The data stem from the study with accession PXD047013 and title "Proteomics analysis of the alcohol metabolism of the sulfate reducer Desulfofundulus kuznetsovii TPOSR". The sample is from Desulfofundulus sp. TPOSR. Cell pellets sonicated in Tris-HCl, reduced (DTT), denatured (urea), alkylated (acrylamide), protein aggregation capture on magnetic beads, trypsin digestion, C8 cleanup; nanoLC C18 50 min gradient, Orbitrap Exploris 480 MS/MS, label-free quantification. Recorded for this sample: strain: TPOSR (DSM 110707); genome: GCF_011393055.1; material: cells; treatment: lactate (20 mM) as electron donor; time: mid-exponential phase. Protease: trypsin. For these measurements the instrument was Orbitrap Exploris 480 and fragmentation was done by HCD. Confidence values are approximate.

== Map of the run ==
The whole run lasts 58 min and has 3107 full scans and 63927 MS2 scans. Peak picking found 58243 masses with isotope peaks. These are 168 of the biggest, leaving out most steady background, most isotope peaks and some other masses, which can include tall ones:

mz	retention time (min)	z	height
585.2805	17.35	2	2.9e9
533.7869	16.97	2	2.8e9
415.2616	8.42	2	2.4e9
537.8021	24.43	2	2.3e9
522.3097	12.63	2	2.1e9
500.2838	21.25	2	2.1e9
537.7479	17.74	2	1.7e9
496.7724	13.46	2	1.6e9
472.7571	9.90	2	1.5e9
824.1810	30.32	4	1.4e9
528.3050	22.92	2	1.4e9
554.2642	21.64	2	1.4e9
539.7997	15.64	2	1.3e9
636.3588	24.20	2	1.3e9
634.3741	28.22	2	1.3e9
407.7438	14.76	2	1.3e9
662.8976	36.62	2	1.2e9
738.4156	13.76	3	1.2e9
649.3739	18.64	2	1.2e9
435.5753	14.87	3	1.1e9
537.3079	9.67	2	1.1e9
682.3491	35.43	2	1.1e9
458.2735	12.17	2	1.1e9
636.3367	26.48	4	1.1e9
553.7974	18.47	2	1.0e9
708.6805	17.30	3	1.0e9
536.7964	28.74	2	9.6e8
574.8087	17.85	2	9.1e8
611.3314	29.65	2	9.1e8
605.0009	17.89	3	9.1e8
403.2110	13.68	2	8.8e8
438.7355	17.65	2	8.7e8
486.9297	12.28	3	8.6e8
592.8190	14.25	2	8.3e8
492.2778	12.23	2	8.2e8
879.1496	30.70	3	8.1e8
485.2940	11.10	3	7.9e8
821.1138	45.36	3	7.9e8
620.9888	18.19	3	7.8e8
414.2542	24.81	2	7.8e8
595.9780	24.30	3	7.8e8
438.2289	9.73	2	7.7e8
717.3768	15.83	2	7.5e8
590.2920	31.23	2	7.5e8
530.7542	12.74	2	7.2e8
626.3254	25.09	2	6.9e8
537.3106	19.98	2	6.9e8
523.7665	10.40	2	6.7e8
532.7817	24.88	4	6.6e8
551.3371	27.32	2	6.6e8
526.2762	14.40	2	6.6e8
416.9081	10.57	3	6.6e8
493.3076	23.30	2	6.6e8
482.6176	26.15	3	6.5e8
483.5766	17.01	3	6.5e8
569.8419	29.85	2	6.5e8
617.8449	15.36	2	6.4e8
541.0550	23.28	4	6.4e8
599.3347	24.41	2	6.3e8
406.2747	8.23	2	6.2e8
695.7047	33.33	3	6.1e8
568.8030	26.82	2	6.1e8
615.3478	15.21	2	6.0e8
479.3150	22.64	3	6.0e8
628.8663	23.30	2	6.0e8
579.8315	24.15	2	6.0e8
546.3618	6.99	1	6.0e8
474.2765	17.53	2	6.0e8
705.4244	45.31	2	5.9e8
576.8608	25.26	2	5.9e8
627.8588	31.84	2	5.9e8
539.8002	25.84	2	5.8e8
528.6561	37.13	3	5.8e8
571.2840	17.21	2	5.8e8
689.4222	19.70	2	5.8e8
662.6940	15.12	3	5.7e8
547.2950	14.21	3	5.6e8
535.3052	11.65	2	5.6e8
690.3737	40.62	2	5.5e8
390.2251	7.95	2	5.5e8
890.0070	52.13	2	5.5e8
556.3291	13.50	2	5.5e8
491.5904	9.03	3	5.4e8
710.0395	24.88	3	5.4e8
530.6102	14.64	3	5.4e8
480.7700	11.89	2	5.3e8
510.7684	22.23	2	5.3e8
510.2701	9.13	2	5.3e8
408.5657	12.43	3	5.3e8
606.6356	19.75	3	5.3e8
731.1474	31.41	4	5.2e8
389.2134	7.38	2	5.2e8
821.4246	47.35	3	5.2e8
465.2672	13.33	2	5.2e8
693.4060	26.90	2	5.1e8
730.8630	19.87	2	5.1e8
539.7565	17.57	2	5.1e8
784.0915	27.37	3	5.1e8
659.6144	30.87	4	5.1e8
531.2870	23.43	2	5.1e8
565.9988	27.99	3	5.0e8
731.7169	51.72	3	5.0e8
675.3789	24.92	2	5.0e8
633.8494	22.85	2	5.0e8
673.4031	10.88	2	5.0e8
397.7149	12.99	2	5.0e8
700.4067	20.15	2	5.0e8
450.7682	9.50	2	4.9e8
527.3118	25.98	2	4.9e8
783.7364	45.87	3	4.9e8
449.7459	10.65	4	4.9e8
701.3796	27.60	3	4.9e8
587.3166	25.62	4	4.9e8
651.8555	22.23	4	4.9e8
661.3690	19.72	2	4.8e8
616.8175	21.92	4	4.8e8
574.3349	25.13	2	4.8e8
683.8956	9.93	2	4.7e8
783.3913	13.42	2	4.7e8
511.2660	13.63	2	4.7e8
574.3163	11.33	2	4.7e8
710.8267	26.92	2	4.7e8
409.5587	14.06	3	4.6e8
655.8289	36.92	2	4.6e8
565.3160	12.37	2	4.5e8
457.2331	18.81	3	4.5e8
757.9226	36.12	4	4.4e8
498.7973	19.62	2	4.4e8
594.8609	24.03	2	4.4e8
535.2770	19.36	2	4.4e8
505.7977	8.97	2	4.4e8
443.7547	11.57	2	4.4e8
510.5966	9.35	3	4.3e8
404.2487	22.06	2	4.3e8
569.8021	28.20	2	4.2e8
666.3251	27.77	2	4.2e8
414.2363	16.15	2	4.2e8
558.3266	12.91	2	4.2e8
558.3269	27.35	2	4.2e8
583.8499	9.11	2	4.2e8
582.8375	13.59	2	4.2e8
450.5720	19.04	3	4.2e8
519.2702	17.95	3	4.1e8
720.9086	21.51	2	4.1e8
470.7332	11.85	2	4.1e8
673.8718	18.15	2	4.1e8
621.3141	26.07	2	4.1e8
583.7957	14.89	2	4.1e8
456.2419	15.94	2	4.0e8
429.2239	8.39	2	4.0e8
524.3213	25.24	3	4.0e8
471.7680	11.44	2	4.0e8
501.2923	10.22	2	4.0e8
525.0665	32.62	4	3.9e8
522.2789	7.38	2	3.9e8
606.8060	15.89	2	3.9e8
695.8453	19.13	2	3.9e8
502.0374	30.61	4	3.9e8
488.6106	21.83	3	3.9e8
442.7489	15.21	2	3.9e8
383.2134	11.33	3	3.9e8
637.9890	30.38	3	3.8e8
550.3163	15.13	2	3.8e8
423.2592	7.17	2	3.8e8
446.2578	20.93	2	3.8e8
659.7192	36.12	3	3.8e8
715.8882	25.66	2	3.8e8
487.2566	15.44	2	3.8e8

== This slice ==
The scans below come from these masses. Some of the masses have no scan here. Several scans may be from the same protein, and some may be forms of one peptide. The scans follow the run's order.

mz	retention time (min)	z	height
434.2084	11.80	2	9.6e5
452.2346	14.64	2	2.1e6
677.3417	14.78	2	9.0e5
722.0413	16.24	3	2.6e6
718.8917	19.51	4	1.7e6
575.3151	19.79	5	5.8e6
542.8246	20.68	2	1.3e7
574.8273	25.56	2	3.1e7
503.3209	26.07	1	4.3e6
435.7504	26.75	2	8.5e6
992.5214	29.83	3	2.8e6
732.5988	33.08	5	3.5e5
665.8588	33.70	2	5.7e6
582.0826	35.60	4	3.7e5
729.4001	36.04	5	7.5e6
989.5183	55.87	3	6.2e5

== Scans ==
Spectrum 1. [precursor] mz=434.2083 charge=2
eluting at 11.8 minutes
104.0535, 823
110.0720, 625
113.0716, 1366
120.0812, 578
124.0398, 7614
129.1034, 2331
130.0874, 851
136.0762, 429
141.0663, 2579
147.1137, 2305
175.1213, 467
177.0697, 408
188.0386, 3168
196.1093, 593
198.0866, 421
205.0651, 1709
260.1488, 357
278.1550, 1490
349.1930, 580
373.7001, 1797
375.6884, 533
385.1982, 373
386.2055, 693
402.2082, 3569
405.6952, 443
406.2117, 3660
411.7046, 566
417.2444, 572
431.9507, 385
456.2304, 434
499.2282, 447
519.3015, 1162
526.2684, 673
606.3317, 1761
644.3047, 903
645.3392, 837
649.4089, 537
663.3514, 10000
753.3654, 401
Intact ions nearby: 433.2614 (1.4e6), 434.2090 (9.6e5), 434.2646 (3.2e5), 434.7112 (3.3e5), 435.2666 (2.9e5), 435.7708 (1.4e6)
Interpreted peaks:
ion	m/z
y1 +K	147.1137
y2 +M	278.1550
y3 +A	349.1930
y4 +G	406.2117
y5 +L	519.3015
y5^2	260.1488
y6 +S	606.3317
y7 +G	663.3514
y8^2 +M(ox)	405.6952
b2 +GM(ox)	205.0651
y1-H2O	129.1034
y1-NH3	130.0874
y7-H2O	645.3392
y8-CH4SO^2	373.7001
b2-CH4SO	141.0663
b3-CH4SO	198.0866
b7-CH4SO	526.2684
a2	177.0697
prec-CH4SO^2	402.2082
M immonium	104.0535
Assignment: GM(ox)GSLGAMK (0.99)
Source protein: Inosine-5'-monophosphate dehydrogenase (guaB, A0A1M6CIL3, Desulfofundulus thermosubterraneus)

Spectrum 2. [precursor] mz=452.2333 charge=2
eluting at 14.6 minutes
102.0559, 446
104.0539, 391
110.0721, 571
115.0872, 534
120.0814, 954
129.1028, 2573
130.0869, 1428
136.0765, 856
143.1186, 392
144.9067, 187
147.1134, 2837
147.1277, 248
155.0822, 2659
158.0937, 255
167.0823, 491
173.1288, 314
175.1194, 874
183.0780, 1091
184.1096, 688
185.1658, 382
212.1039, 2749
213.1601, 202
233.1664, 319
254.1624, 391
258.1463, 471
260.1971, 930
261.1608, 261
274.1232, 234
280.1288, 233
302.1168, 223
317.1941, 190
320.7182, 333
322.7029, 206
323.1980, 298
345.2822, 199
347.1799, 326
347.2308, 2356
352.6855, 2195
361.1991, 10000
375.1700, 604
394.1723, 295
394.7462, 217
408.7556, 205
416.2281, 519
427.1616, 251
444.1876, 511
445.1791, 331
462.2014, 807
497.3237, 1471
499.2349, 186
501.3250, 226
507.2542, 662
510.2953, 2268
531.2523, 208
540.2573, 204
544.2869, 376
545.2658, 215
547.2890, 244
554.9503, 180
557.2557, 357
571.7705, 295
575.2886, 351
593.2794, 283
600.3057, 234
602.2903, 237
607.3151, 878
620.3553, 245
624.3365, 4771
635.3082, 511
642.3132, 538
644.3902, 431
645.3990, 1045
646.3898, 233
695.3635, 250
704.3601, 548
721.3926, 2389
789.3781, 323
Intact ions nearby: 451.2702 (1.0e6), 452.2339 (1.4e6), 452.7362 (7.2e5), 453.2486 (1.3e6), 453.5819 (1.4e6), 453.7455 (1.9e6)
Interpreted peaks:
ion	m/z
y1 +K	147.1134
y2 +L	260.1971
y3 +S	347.2308
y4 +Y	510.2953
y5 +N	624.3365
y6 +P	721.3926
y6^2	361.1991
b2 +(pyro)-EA	183.0780
b3 +P	280.1288
b4 +N	394.1723
y1-H2O	129.1028
y1-NH3	130.0869
y5-NH3	607.3151
y6-NH3	704.3601
y6-NH3^2	352.6855
a2	155.0822
int PN-CO	184.1096
int PN	212.1039
int PNY	375.1700
int PNYS	462.2014
int PNYSL	575.2886
E immonium	102.0559
Y immonium	136.0765
Assignment: (pyro)-EAPNYSLK (0.75) / another sequence or form (0.25)
Source protein: Inosine-5'-monophosphate dehydrogenase (guaB, A0A1M6CIL3, Desulfofundulus thermosubterraneus), if the peptide is right

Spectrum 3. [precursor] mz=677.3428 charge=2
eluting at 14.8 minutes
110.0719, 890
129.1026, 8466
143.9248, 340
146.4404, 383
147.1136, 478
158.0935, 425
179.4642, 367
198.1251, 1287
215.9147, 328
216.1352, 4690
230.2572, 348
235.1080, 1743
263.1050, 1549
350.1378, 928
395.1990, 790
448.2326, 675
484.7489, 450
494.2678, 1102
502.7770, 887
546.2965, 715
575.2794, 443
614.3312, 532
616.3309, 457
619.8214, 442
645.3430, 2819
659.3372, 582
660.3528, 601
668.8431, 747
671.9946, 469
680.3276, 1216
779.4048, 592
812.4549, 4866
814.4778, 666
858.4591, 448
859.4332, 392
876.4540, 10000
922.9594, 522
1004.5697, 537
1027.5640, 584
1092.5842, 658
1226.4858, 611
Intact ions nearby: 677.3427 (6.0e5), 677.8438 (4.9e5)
Interpreted peaks:
ion	m/z
y1 +K	147.1136
y3 +M(ox)T	395.1990
y4 +V	494.2678
y6 +GE	680.3276
y7 +V	779.4048
y8 +P	876.4540
y9^2 +K	502.7770
y10^2 +S	546.2965
y11^2 +F	619.8214
b2 +DF	263.1050
b3 +S	350.1378
b5 +KP	575.2794
y1-H2O	129.1026
y6-CH4SO	616.3309
y8-CH4SO	812.4549
y8-NH3	859.4332
a2	235.1080
prec-CH4SO^2	645.3430
Assignment: DFSKPVGEVM(ox)TK (0.99)
Source protein: Inosine-5'-monophosphate dehydrogenase (guaB, A0A1M6CIL3, Desulfofundulus thermosubterraneus)

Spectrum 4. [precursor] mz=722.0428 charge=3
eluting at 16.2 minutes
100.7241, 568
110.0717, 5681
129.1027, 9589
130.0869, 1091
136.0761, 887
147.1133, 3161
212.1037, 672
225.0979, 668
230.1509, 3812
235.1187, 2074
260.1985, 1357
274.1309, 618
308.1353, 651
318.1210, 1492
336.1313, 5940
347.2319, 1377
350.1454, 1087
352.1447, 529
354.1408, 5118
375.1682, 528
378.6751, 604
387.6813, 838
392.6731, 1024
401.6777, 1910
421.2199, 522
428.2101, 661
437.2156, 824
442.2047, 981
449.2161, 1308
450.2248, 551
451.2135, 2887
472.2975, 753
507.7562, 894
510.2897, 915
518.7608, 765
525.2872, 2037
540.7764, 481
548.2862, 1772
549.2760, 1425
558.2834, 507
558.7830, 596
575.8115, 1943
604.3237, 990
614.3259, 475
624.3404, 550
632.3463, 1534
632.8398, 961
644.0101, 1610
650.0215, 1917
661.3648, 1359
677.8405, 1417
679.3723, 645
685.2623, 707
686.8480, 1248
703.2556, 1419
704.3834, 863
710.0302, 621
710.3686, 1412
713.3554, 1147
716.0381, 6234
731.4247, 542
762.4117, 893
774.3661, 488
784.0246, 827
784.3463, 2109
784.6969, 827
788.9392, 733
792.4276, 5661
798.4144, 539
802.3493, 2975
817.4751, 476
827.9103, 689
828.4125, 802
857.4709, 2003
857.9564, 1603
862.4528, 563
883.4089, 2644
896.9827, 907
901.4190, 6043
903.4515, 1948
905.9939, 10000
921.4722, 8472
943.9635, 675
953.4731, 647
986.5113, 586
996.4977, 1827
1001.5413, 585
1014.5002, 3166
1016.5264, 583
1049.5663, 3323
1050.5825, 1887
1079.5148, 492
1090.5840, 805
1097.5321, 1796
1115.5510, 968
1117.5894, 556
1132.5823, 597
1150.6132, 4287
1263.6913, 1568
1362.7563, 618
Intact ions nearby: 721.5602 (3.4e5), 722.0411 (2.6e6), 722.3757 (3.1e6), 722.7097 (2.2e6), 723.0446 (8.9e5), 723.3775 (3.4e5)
Interpreted peaks:
ion	m/z
y1 +K	147.1133
y2 +L	260.1985
y3 +S	347.2319
y4 +Y	510.2897
y5 +N	624.3404
y7 +AP	792.4276
y8 +E	921.4722
y9 +K	1049.5663
y9^2	525.2872
y10 +T	1150.6132
y10^2	575.8115
y11 +I	1263.6913
y11^2	632.3463
y12 +V	1362.7563
y13^2 +V	731.4247
y14^2 +D	788.9392
y15^2 +H	857.4709
y16^2 +P	905.9939
y17^3 +H	650.0215
b3 +ESH	354.1408
b6^2 +PHD	352.1447
b7 +V	802.3493
b7^2	401.6777
b8 +V	901.4190
b8^2	451.2135
b9 +I	1014.5002
b9^2	507.7562
b10 +T	1115.5510
b10^2	558.2834
b12^2 +KE	686.8480
b15^2 +APN	827.9103
y1-H2O	129.1027
y1-NH3	130.0869
y8-H2O	903.4515
y16-H2O^2	896.9827
b3-H2O	336.1313
b6-H2O	685.2623
b7-H2O	784.3463
b7-H2O^2	392.6731
b8-H2O	883.4089
b8-H2O^2	442.2047
b9-H2O	996.4977
b10-H2O	1097.5321
b10-H2O^2	549.2760
b12-H2O^2	677.8405
b13-H2O^2	713.3554
b17-H2O^2	943.9635
a9	986.5113
prec-H2O^3	716.0381
int PN	212.1037
int SH	225.0979
int TK	230.1509
int HP	235.1187
int PHD	350.1454
int PNY	375.1682
int PHDV	449.2161
int PHDVV	548.2862
int PHDVVI	661.3648
H immonium	110.0717
Y immonium	136.0761
b10^2 13C	558.7830
b15^2 13C	828.4125
Assignment: ESHPHDVVITKEAPNYSLK (0.99)
Source protein: Inosine-5'-monophosphate dehydrogenase (guaB, A0A1M6CIL3, Desulfofundulus thermosubterraneus)

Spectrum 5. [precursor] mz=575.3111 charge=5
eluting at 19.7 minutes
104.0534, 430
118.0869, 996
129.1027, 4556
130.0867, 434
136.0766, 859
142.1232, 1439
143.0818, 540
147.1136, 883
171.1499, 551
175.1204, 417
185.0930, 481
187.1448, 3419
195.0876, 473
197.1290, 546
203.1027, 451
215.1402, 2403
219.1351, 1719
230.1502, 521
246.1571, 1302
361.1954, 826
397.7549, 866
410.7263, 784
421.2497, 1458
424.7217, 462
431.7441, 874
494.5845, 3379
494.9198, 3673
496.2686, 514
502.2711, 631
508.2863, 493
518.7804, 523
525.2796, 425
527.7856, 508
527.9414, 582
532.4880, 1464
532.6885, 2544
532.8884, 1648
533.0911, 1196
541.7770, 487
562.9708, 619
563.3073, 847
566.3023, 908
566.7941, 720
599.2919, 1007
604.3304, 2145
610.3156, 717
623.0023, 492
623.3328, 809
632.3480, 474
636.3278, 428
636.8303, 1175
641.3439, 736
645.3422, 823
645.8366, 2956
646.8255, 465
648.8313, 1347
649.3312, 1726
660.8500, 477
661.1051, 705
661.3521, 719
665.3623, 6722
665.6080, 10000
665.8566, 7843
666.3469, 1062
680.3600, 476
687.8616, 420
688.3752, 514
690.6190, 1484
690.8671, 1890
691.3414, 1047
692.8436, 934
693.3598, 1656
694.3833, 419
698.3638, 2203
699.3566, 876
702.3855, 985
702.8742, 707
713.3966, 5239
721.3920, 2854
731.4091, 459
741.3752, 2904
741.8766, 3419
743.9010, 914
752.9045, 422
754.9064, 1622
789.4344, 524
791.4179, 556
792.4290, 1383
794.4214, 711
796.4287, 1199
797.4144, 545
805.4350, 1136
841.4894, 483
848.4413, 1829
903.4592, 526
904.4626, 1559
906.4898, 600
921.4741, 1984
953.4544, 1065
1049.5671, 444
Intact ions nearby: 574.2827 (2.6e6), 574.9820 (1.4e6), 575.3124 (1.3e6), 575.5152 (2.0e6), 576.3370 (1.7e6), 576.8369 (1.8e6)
Against scan 4, this peptide measures about 708.41 Da heavier. The peaks in common include that scan's y1, y7, y8, y9, y9^2, y11^2 and y13^2. Shifted by that mass, divided by the ion's charge: scan 4's b8^2 to 805.4350 (b15^2 here).
Interpreted peaks:
ion	m/z
y1 +K	147.1136
y6	721.3920
y6^2	361.1954
y7 +A	792.4290
y8 +E	921.4741
y9 +K	1049.5671
y9^2	525.2796
y11^2 +IT	632.3480
y13^2 +VV	731.4091
y16^3 +PHD	604.3304
y24^5	532.4880
b2 +IT	215.1402
b12^2	648.8313
b15^2 +DVV	805.4350
b19^3	694.3833
y1-H2O	129.1027
y1-NH3	130.0867
y8-H2O	903.4592
y10-H2O^2	566.7941
y15-H2O^2	848.4413
b2-H2O	197.1290
b15-H2O^2	796.4287
a2	187.1448
Y immonium	136.0766
y24^5 13C	532.6885
y24^5 13C2	532.8884
y24^5 13C3	533.0911
b12^2 13C	649.3312
Assignment: ITPAGLRESHPHDVVITKEAPNYSLK (0.90)
Source protein: Inosine-5'-monophosphate dehydrogenase (guaB, A0A1M6CIL3, Desulfofundulus thermosubterraneus)

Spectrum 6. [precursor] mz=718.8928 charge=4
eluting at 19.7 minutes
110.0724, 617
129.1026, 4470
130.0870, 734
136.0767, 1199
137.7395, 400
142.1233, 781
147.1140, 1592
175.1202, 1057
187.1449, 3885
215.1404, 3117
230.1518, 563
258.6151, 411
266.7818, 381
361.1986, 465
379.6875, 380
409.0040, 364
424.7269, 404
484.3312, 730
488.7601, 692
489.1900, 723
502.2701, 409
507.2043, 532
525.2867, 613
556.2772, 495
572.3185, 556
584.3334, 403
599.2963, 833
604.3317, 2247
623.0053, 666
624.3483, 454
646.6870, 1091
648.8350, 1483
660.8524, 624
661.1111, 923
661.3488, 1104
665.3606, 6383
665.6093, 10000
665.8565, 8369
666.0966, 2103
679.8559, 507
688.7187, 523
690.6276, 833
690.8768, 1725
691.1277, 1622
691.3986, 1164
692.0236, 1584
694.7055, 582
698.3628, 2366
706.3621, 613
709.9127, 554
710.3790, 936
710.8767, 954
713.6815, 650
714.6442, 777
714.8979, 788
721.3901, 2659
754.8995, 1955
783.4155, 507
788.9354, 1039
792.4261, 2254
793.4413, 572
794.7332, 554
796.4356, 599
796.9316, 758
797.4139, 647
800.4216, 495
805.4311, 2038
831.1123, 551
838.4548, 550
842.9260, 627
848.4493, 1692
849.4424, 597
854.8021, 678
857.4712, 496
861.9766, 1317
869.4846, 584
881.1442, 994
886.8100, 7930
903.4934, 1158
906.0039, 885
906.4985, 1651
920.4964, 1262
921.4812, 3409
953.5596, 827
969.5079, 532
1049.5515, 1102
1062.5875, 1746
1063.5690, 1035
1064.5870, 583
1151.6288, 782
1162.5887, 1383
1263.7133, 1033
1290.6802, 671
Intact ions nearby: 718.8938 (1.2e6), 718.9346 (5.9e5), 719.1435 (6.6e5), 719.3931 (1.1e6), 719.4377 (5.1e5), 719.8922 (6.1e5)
Same neutral mass as scan 5, in a different charge state and at about the same time. Recurring here: that scan's y1, y6, y6^2, y7, y8, y9, y9^2 and y16^3.
Interpreted peaks:
ion	m/z
y1 +K	147.1140
y5	624.3483
y6 +P	721.3901
y6^2	361.1986
y7 +A	792.4261
y8 +E	921.4812
y9 +K	1049.5515
y9^2	525.2867
y11 +IT	1263.7133
y14^2 +DVV	788.9354
y15^2 +H	857.4712
y16^2 +P	906.0039
y16^3	604.3317
y24^3	886.8100
y24^4	665.3606
y25^3 +T	920.4964
b2 +IT	215.1404
b10	1062.5875
b12^2 +PH	648.8350
b13^2 +D	706.3621
b15^2 +VV	805.4311
b16^2 +I	861.9766
y1-H2O	129.1026
y1-NH3	130.0870
y15-H2O^2	848.4493
y20-H2O^2	1151.6288
b15-H2O^2	796.4356
b15-NH3^2	796.9316
b17-H2O^2	903.4934
a2	187.1449
prec-NH3^4	714.6442
H immonium	110.0724
Y immonium	136.0767
y24^4 13C	665.6093
y24^4 13C2	665.8565
prec-NH3^4 13C	714.8979
y16^2 13C	906.4985
Assignment: ITPAGLRESHPHDVVITKEAPNYSLK (0.99)
Source protein: Inosine-5'-monophosphate dehydrogenase (guaB, A0A1M6CIL3, Desulfofundulus thermosubterraneus)

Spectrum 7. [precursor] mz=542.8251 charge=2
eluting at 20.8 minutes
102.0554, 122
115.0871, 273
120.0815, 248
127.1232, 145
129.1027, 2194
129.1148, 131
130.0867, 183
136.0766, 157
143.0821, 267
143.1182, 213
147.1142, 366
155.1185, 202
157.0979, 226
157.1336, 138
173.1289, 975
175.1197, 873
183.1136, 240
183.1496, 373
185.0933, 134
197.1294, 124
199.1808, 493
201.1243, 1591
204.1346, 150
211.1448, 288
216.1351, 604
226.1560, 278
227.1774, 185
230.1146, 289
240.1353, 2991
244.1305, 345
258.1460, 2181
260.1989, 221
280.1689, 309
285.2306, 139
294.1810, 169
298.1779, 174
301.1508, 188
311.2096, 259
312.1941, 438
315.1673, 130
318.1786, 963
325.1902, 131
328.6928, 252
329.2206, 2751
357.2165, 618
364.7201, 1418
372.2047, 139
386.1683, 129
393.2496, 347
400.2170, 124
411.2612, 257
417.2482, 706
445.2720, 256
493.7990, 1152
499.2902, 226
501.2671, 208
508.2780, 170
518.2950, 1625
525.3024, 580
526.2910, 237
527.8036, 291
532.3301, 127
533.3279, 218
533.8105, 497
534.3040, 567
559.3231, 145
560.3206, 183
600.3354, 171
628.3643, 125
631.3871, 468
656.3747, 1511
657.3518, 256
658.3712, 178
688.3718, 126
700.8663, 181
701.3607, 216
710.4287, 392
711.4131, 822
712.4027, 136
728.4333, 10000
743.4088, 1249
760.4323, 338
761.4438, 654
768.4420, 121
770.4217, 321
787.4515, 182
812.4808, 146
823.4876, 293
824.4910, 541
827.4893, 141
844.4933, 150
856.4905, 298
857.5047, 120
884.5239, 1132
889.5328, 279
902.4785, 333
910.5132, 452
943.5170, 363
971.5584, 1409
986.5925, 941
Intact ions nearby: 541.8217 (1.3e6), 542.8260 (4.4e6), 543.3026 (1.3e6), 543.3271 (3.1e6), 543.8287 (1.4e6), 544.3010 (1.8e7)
Interpreted peaks:
ion	m/z
y1 +K	147.1142
y2 +G	204.1346
y3 +N	318.1786
y4 +V	417.2482
y5 +T	518.2950
y7 +PI	728.4333
y7^2	364.7201
y9 +GV	884.5239
y10 +S	971.5584
b2 +IS	201.1243
b3 +G	258.1460
b4 +V	357.2165
y1-H2O	129.1027
y1-NH3	130.0867
y3-NH3	301.1508
y4-NH3	400.2170
y5-NH3	501.2671
y7-H2O	710.4287
y7-NH3	711.4131
b2-H2O	183.1136
b3-H2O	240.1353
a2	173.1289
a4	329.2206
int GV	157.0979
int PI-CO	183.1496
int VP	197.1294
int PI	211.1448
int SGV	244.1305
int PIT-H2O	294.1810
int PIT	312.1941
int TVN	315.1673
int VPIT	411.2612
int PITVN	525.3024
Assignment: ISGVPITVNGK (0.99)
Source protein: Inosine-5'-monophosphate dehydrogenase (guaB, A0A1M6CIL3, Desulfofundulus thermosubterraneus)

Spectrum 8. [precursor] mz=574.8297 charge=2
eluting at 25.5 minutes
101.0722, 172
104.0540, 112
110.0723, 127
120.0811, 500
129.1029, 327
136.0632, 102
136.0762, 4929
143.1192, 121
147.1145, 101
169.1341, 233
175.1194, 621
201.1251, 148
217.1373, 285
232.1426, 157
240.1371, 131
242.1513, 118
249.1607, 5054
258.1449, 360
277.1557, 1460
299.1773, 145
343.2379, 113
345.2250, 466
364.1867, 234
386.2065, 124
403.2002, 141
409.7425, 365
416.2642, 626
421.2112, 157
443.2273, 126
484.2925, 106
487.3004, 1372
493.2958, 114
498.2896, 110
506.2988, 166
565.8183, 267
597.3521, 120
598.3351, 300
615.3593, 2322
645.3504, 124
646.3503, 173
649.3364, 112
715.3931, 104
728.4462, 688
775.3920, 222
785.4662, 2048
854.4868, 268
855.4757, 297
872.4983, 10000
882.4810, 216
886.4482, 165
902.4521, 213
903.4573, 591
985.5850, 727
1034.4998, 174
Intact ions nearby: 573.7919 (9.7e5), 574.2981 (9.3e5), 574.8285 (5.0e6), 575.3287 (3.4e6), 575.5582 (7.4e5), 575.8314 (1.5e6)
Interpreted peaks:
ion	m/z
y1 +R	175.1194
y3 +GI	345.2250
y4 +A	416.2642
y5 +A	487.3004
y6 +Q	615.3593
y7 +L	728.4462
y8 +G	785.4662
y9 +S	872.4983
y10 +L	985.5850
y10^2	493.2958
b2 +YL	277.1557
b3 +S	364.1867
b4 +G	421.2112
y6-NH3	598.3351
y9-H2O	854.4868
y9-NH3	855.4757
y10-H2O^2	484.2925
b4-H2O	403.2002
a2	249.1607
prec-H2O^2	565.8183
int LS	201.1251
int LSG-H2O	240.1371
int LQ	242.1513
int LSG	258.1449
int SGLQ	386.2065
Q immonium	101.0722
Y immonium	136.0762
Assignment: YLSGLQAAGIR (0.75) / another sequence or form (0.25)

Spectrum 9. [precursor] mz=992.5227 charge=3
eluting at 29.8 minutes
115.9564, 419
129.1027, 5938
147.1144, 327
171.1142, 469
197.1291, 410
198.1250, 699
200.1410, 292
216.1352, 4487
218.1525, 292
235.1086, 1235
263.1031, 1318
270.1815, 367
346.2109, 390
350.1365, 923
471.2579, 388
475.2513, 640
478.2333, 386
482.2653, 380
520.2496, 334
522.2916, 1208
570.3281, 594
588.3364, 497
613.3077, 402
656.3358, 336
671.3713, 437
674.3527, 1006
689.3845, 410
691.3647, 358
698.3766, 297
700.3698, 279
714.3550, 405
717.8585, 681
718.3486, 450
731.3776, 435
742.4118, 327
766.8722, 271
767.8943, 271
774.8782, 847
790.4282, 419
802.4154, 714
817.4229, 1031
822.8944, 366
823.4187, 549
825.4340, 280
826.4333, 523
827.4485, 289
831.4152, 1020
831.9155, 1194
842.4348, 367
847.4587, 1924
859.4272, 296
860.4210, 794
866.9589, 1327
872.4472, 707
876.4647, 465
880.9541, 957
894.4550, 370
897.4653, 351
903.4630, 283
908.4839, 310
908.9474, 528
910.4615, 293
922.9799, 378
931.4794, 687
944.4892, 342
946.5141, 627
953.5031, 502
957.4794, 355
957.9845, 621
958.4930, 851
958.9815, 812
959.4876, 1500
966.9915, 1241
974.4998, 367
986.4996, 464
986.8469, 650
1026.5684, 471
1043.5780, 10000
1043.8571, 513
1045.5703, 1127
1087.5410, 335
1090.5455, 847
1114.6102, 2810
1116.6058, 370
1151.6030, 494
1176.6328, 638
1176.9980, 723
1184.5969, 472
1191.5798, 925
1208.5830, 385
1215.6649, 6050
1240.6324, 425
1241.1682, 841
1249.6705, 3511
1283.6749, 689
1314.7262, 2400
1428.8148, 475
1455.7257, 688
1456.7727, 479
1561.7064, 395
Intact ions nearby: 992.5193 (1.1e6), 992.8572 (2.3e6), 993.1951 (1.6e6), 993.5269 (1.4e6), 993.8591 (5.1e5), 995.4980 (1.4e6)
Compared with scan 3, this peptide measures about 1621.88 Da heavier. Recurring here: that scan's b2, b3 and y1.
Interpreted peaks:
ion	m/z
y1 +K	147.1144
y2 +A	218.1525
y3 +Q	346.2109
y4 +E	475.2513
y5 +L	588.3364
y6 +T	689.3845
y7 +T	790.4282
y8 +G	847.4587
y9 +V	946.5141
y10 +P	1043.5780
y10^2	522.2916
y11 +A	1114.6102
y12 +T	1215.6649
y13 +V	1314.7262
y22^2	1151.6030
y24^2 +PV	1249.6705
b2 +DF	263.1031
b3 +S	350.1365
b4 +K	478.2333
b6 +PV	674.3527
b7 +G	731.3776
b8 +E	860.4210
b9 +V	959.4876
b10 +M	1090.5455
b11 +T	1191.5798
b13^2 +KD	717.8585
b14^2 +N	774.8782
b15^2 +L	831.4152
b16^2 +V	880.9541
b17^2 +T	931.4794
b18^2 +A	966.9915
y1-H2O	129.1027
y2-H2O	200.1410
y5-H2O	570.3281
y6-H2O	671.3713
y10-NH3	1026.5684
y24-NH3^2	1241.1682
b6-H2O	656.3358
b7-NH3	714.3550
b15-NH3^2	822.8944
b16-NH3^2	872.4472
b17-NH3^2	922.9799
b18-H2O^2	957.9845
b18-NH3^2	958.4930
a2	235.1086
prec-NH3^3	986.8469
int PV	197.1291
int SK-H2O	198.1250
int SK	216.1352
int KDNL	471.2579
int PVGEV	482.2653
int PVGEVM	613.3077
b15^2 13C	831.9155
Assignment: DFSKPVGEVMTKDNLVTAPVGTTLEQAK (0.99)
Source protein: Inosine-5'-monophosphate dehydrogenase (guaB, A0A1M6CIL3, Desulfofundulus thermosubterraneus)

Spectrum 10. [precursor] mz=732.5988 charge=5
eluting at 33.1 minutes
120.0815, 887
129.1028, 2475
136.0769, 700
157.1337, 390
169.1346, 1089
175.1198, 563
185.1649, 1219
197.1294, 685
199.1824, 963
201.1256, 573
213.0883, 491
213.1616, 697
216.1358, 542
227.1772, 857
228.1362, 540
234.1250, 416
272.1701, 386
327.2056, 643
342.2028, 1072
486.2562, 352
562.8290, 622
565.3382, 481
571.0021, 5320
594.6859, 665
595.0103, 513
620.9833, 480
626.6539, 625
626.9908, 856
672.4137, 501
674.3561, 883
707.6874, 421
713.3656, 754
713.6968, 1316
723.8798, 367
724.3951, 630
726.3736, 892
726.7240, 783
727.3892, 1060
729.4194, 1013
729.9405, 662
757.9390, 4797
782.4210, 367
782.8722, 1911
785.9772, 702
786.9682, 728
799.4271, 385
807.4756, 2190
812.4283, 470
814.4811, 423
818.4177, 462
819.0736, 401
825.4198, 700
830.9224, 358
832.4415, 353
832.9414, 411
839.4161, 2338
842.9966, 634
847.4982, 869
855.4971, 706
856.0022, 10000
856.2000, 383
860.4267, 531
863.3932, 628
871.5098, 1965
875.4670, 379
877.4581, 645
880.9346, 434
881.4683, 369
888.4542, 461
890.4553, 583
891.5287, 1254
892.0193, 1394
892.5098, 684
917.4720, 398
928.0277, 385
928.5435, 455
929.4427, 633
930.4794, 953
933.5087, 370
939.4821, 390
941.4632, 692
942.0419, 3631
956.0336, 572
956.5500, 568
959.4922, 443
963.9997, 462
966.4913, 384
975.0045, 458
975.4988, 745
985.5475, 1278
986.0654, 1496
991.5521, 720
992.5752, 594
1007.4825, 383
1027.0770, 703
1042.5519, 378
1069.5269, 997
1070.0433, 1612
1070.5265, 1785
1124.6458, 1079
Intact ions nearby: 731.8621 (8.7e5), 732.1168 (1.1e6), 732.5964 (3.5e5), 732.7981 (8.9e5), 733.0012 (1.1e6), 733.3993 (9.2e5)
Relative to scan 9, this peptide measures about 683.41 Da heavier. Recurring here: scan 9's b6, b8 and b9.
Interpreted peaks:
ion	m/z
y1 +R	175.1198
y12^2	729.4194
y13^2 +G	757.9390
y14^2 +V	807.4756
y15^2 +P	856.0022
y15^3	571.0021
y16^2 +A	891.5287
y16^3	594.6859
y17^2 +T	942.0419
b6	674.3561
b8 +GE	860.4267
b9 +V	959.4922
b14^2	782.8722
b15^2 +L	839.4161
b17^2 +VT	939.4821
b17^3	626.6539
b18^2 +A	975.0045
y9-H2O	1124.6458
y9-H2O^2	562.8290
y15-NH3^2	847.4982
b7-H2O	713.3656
b9-H2O	941.4632
b17-H2O^2	930.4794
b18-NH3^2	966.4913
int PV-CO	169.1346
int LV-CO	185.1649
int PV	197.1294
int IL-CO	199.1824
int VT	201.1256
int LV	213.1616
int SK	216.1358
int IL	227.1772
int NL	228.1362
int NLV	327.2056
F immonium	120.0815
b17^3 13C	626.9908
b18^2 13C	975.4988
Assignment: DFSKPVGEVM(ox)TKDNLVTAPVGTTLEQAKEILRR (0.90)
Source protein: Inosine-5'-monophosphate dehydrogenase (guaB, A0A1M6CIL3, Desulfofundulus thermosubterraneus)

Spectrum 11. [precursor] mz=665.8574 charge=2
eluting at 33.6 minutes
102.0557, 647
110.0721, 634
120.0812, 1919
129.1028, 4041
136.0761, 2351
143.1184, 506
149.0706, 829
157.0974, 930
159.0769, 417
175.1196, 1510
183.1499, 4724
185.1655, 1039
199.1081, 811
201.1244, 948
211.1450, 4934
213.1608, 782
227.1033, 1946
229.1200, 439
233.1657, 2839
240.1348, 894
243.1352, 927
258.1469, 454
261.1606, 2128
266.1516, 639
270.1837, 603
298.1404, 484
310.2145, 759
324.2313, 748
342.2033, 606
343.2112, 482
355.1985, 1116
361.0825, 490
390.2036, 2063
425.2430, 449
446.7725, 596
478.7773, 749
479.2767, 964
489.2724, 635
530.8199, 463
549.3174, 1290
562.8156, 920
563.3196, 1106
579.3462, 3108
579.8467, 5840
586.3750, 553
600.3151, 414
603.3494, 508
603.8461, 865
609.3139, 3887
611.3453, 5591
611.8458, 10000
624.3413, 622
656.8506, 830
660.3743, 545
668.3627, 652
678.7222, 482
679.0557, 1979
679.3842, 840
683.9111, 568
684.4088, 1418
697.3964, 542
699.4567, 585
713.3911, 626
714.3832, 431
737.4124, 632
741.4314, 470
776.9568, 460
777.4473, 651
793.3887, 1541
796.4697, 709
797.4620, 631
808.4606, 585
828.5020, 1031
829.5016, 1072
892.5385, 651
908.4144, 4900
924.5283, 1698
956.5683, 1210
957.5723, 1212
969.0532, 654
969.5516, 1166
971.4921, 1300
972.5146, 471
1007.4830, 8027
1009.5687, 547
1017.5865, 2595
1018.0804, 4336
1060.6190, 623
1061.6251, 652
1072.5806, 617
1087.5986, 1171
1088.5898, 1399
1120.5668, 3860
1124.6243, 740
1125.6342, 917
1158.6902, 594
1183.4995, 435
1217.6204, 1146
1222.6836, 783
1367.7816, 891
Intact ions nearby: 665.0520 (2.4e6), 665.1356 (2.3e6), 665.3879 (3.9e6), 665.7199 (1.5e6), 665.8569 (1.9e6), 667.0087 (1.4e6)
Interpreted peaks:
ion	m/z
y1 +R	175.1196
y4 +FNL	549.3174
y6 +ED	793.3887
y7 +D	908.4144
y8 +V	1007.4830
y9 +I	1120.5668
y10 +P	1217.6204
y10^2	609.3139
b2 +LP	211.1450
b3 +I	324.2313
a2	183.1499
prec-H2O^2	656.8506
int PIV	310.2145
int PIVD	425.2430
E immonium	102.0557
F immonium	120.0812
Assignment: LPIVDEDFNLR (0.99)
Source protein: Inosine-5'-monophosphate dehydrogenase (guaB, A0A1M6CIL3, Desulfofundulus thermosubterraneus)
Probably co-isolated: FLEVIGLPPAPQM(ox)IKAPR (3+, m/z 665.05): b2 261.1606, y3 343.2112, b3 390.2036, b4 489.2724, y10 1124.6243

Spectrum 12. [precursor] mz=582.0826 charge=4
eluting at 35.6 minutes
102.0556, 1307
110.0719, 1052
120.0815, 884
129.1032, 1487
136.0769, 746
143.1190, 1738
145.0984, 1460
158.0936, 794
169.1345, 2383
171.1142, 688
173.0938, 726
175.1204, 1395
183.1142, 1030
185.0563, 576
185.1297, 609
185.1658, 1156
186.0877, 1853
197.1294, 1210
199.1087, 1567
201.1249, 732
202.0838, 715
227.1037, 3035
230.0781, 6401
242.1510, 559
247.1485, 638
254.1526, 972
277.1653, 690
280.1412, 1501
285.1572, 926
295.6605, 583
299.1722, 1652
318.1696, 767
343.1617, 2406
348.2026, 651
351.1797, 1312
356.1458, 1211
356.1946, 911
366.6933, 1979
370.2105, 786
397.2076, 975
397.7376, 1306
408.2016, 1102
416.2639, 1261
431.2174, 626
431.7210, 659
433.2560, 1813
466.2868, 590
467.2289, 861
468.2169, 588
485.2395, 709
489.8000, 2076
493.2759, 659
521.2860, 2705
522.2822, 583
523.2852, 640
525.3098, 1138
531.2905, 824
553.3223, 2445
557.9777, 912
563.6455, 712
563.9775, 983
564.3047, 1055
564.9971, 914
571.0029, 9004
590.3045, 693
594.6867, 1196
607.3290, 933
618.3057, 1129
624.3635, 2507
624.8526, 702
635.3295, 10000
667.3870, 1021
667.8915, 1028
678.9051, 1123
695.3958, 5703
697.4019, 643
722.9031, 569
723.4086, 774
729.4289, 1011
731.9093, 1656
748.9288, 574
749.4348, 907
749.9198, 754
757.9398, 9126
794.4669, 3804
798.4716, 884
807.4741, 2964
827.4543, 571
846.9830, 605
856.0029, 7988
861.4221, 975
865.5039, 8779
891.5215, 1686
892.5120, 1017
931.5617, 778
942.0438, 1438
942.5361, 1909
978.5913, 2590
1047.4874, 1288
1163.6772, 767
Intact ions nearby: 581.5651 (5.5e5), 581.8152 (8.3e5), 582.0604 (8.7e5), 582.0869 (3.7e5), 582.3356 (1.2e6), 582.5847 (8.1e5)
Interpreted peaks:
ion	m/z
y1 +R	175.1204
y11^2	678.9051
y12^2 +T	729.4289
y13^2 +G	757.9398
y14^2 +V	807.4741
y15^2 +P	856.0029
y15^3	571.0029
y16^2 +A	891.5215
y16^3	594.6867
y17^2 +T	942.0438
b2 +DN	230.0781
b3 +L	343.1617
y1-NH3	158.0936
y13-H2O^2	748.9288
y14-H2O^2	798.4716
a2	202.0838
int PVG	254.1526
E immonium	102.0556
y13-H2O^2 13C	749.4348
Assignment: DNLVTAPVGTTLEQAKEILRR at M+1 (0.99)
Source protein: Inosine-5'-monophosphate dehydrogenase (guaB, A0A1M6CIL3, Desulfofundulus thermosubterraneus)

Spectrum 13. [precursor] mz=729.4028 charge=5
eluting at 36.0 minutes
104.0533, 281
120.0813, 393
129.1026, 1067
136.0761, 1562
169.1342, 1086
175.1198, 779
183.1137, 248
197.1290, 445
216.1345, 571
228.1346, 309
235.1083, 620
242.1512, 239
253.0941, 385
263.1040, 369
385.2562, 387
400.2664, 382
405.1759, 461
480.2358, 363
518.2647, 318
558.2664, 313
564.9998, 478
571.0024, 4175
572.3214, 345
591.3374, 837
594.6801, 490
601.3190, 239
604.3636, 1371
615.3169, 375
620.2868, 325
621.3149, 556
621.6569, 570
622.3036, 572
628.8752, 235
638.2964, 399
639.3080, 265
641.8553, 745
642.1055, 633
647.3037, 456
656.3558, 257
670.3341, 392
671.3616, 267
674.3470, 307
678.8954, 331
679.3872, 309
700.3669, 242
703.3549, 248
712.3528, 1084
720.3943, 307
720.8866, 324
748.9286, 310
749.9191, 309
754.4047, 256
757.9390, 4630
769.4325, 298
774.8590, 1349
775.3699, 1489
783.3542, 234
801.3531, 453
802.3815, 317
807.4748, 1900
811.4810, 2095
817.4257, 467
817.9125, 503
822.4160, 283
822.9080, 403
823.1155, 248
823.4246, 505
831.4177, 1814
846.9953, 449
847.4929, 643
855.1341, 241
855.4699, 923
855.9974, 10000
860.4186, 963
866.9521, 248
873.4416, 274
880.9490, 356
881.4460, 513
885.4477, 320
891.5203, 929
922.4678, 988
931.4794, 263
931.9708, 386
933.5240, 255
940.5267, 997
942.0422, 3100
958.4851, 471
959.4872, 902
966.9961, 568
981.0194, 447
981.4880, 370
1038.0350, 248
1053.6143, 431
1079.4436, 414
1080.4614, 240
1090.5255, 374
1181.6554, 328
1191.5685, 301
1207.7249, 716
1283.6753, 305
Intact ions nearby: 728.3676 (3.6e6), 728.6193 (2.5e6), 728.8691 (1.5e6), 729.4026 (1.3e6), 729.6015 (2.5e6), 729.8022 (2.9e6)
Against scan 10, the neutral mass is about 15.98 Da lighter. Recurring here: that scan's y1, y13^2, y14^2, y15^2, y15^3, y16^2, y16^3 and y17^2. Moved by the same mass, divided by the ion's charge: scan 10's b15^2 to 831.4177, b17^2 to 931.4794, b17^3 to 621.3149, b18^2 to 966.9961.
Interpreted peaks:
ion	m/z
y1 +R	175.1198
y11^2	678.8954
y13^2 +GT	757.9390
y14^2 +V	807.4748
y15^2 +P	855.9974
y15^3	571.0024
y16^2 +A	891.5203
y16^3	594.6801
y17^2 +T	942.0422
b2 +DF	263.1040
b6	674.3470
b8 +GE	860.4186
b9 +V	959.4872
b10 +M	1090.5255
b11 +T	1191.5685
b15^2	831.4177
b16^2 +V	880.9490
b17^2 +T	931.4794
b17^3	621.3149
b18^2 +A	966.9961
y13-H2O^2	748.9286
y15-H2O^2	846.9953
y15-NH3^2	847.4929
y17-NH3^2	933.5240
b5-NH3	558.2664
b15-H2O^2	822.4160
b15-NH3^2	822.9080
b17-H2O^2	922.4678
b18-NH3^2	958.4851
a2	235.1083
int PV-CO	169.1342
int PV	197.1290
int SK	216.1345
int NL	228.1346
M immonium	104.0533
F immonium	120.0813
b16^2 13C	881.4460
Assignment: DFSKPVGEVMTKDNLVTAPVGTTLEQAKEILRR (0.90)
Source protein: Inosine-5'-monophosphate dehydrogenase (guaB, A0A1M6CIL3, Desulfofundulus thermosubterraneus)

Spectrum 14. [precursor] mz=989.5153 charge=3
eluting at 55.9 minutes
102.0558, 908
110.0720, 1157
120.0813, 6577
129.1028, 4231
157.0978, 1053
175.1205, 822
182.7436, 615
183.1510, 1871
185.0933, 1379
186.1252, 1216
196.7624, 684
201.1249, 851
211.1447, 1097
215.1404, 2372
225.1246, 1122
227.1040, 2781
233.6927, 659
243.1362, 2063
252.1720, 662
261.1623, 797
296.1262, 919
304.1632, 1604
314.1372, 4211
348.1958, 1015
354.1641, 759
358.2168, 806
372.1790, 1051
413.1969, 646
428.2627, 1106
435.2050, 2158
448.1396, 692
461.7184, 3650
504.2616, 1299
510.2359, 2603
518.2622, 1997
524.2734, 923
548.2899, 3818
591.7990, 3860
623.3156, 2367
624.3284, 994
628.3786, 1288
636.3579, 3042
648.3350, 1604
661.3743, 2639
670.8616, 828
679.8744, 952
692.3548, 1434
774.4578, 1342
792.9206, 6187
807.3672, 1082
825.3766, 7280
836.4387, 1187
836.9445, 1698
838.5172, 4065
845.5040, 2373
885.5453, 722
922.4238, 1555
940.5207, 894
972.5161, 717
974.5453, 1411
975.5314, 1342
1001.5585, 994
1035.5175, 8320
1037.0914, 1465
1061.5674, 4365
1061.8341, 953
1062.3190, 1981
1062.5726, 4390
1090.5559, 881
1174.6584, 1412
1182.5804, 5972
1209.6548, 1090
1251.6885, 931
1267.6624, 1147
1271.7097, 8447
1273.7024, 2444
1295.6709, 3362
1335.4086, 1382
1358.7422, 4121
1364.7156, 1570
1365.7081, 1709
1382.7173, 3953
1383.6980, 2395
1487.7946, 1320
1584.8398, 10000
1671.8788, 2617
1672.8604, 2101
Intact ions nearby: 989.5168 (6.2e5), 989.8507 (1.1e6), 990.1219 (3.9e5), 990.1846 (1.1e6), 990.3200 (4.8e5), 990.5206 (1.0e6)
Interpreted peaks:
ion	m/z
y1 +R	175.1205
y2 +E	304.1632
y3 +M	435.2050
y4 +L	548.2899
y5 +L	661.3743
y6 +L	774.4578
y7 +A	845.5040
y8 +E	974.5453
y9 +S	1061.5674
y10 +I	1174.6584
y11 +P	1271.7097
y11^2	636.3579
y12 +S	1358.7422
y12^2	679.8744
y13 +E	1487.7946
y14 +P	1584.8398
y14^2	792.9206
y15 +S	1671.8788
y15^2	836.4387
b5	510.2359
b6 +I	623.3156
b8 +SD	825.3766
b8^2	413.1969
b9 +P	922.4238
b9^2	461.7184
b10 +I	1035.5175
b10^2	518.2622
b11 +F	1182.5804
b11^2	591.7990
b12 +L	1295.6709
b12^2	648.3350
b13 +S	1382.7173
y12-H2O^2	670.8616
y19-H2O^2	1062.5726
b8-H2O	807.3672
b13-H2O	1364.7156
int GV-CO	129.1028
int GV	157.0978
int PI-CO	183.1510
int SP	185.0933
int IS	201.1249
int PI	211.1447
int PE	227.1040
int IF	261.1623
int SPE-H2O	296.1262
int SPE	314.1372
int FLS	348.1958
int PIF	358.2168
int PESPI	524.2734
E immonium	102.0558
H immonium	110.0720
F immonium	120.0813
y15^2 13C	836.9445
b13-H2O 13C	1365.7081
Assignment: SEHGVISDPIFLSPESPISEALLLMER (0.99)
Source protein: Inosine-5'-monophosphate dehydrogenase (guaB, A0A1M6CIL3, Desulfofundulus thermosubterraneus)

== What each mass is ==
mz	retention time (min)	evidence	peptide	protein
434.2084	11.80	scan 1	GM(ox)GSLGAMK	guaB
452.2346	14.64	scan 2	(pyro)-EAPNYSLK (uncertain)	guaB, if the peptide is right
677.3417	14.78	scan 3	DFSKPVGEVM(ox)TK	guaB
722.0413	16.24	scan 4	ESHPHDVVITKEAPNYSLK	guaB
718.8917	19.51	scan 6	ITPAGLRESHPHDVVITKEAPNYSLK	guaB
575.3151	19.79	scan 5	ITPAGLRESHPHDVVITKEAPNYSLK	guaB
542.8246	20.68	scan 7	ISGVPITVNGK	guaB
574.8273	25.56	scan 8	YLSGLQAAGIR (uncertain)	-
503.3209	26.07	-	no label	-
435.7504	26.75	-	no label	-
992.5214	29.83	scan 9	DFSKPVGEVMTKDNLVTAPVGTTLEQAK	guaB
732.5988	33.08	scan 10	DFSKPVGEVM(ox)TKDNLVTAPVGTTLEQAKEILRR	guaB
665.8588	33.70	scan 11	LPIVDEDFNLR	guaB
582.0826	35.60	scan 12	DNLVTAPVGTTLEQAKEILRR at M+1	guaB
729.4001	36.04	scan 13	DFSKPVGEVMTKDNLVTAPVGTTLEQAKEILRR	guaB
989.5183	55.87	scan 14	SEHGVISDPIFLSPESPISEALLLMER	guaB

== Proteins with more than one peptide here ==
- Scans 1, 3, 4, 5, 6, 7, 9, 10, 11, 12, 13 and 14: 10 peptides of Inosine-5'-monophosphate dehydrogenase (guaB, A0A1M6CIL3, Desulfofundulus thermosubterraneus). These scans cover residues 92-118, 121-131, 146-178, 184-194, 388-396 and 461-486 of its 486 residues. Scan 2 may belong here too.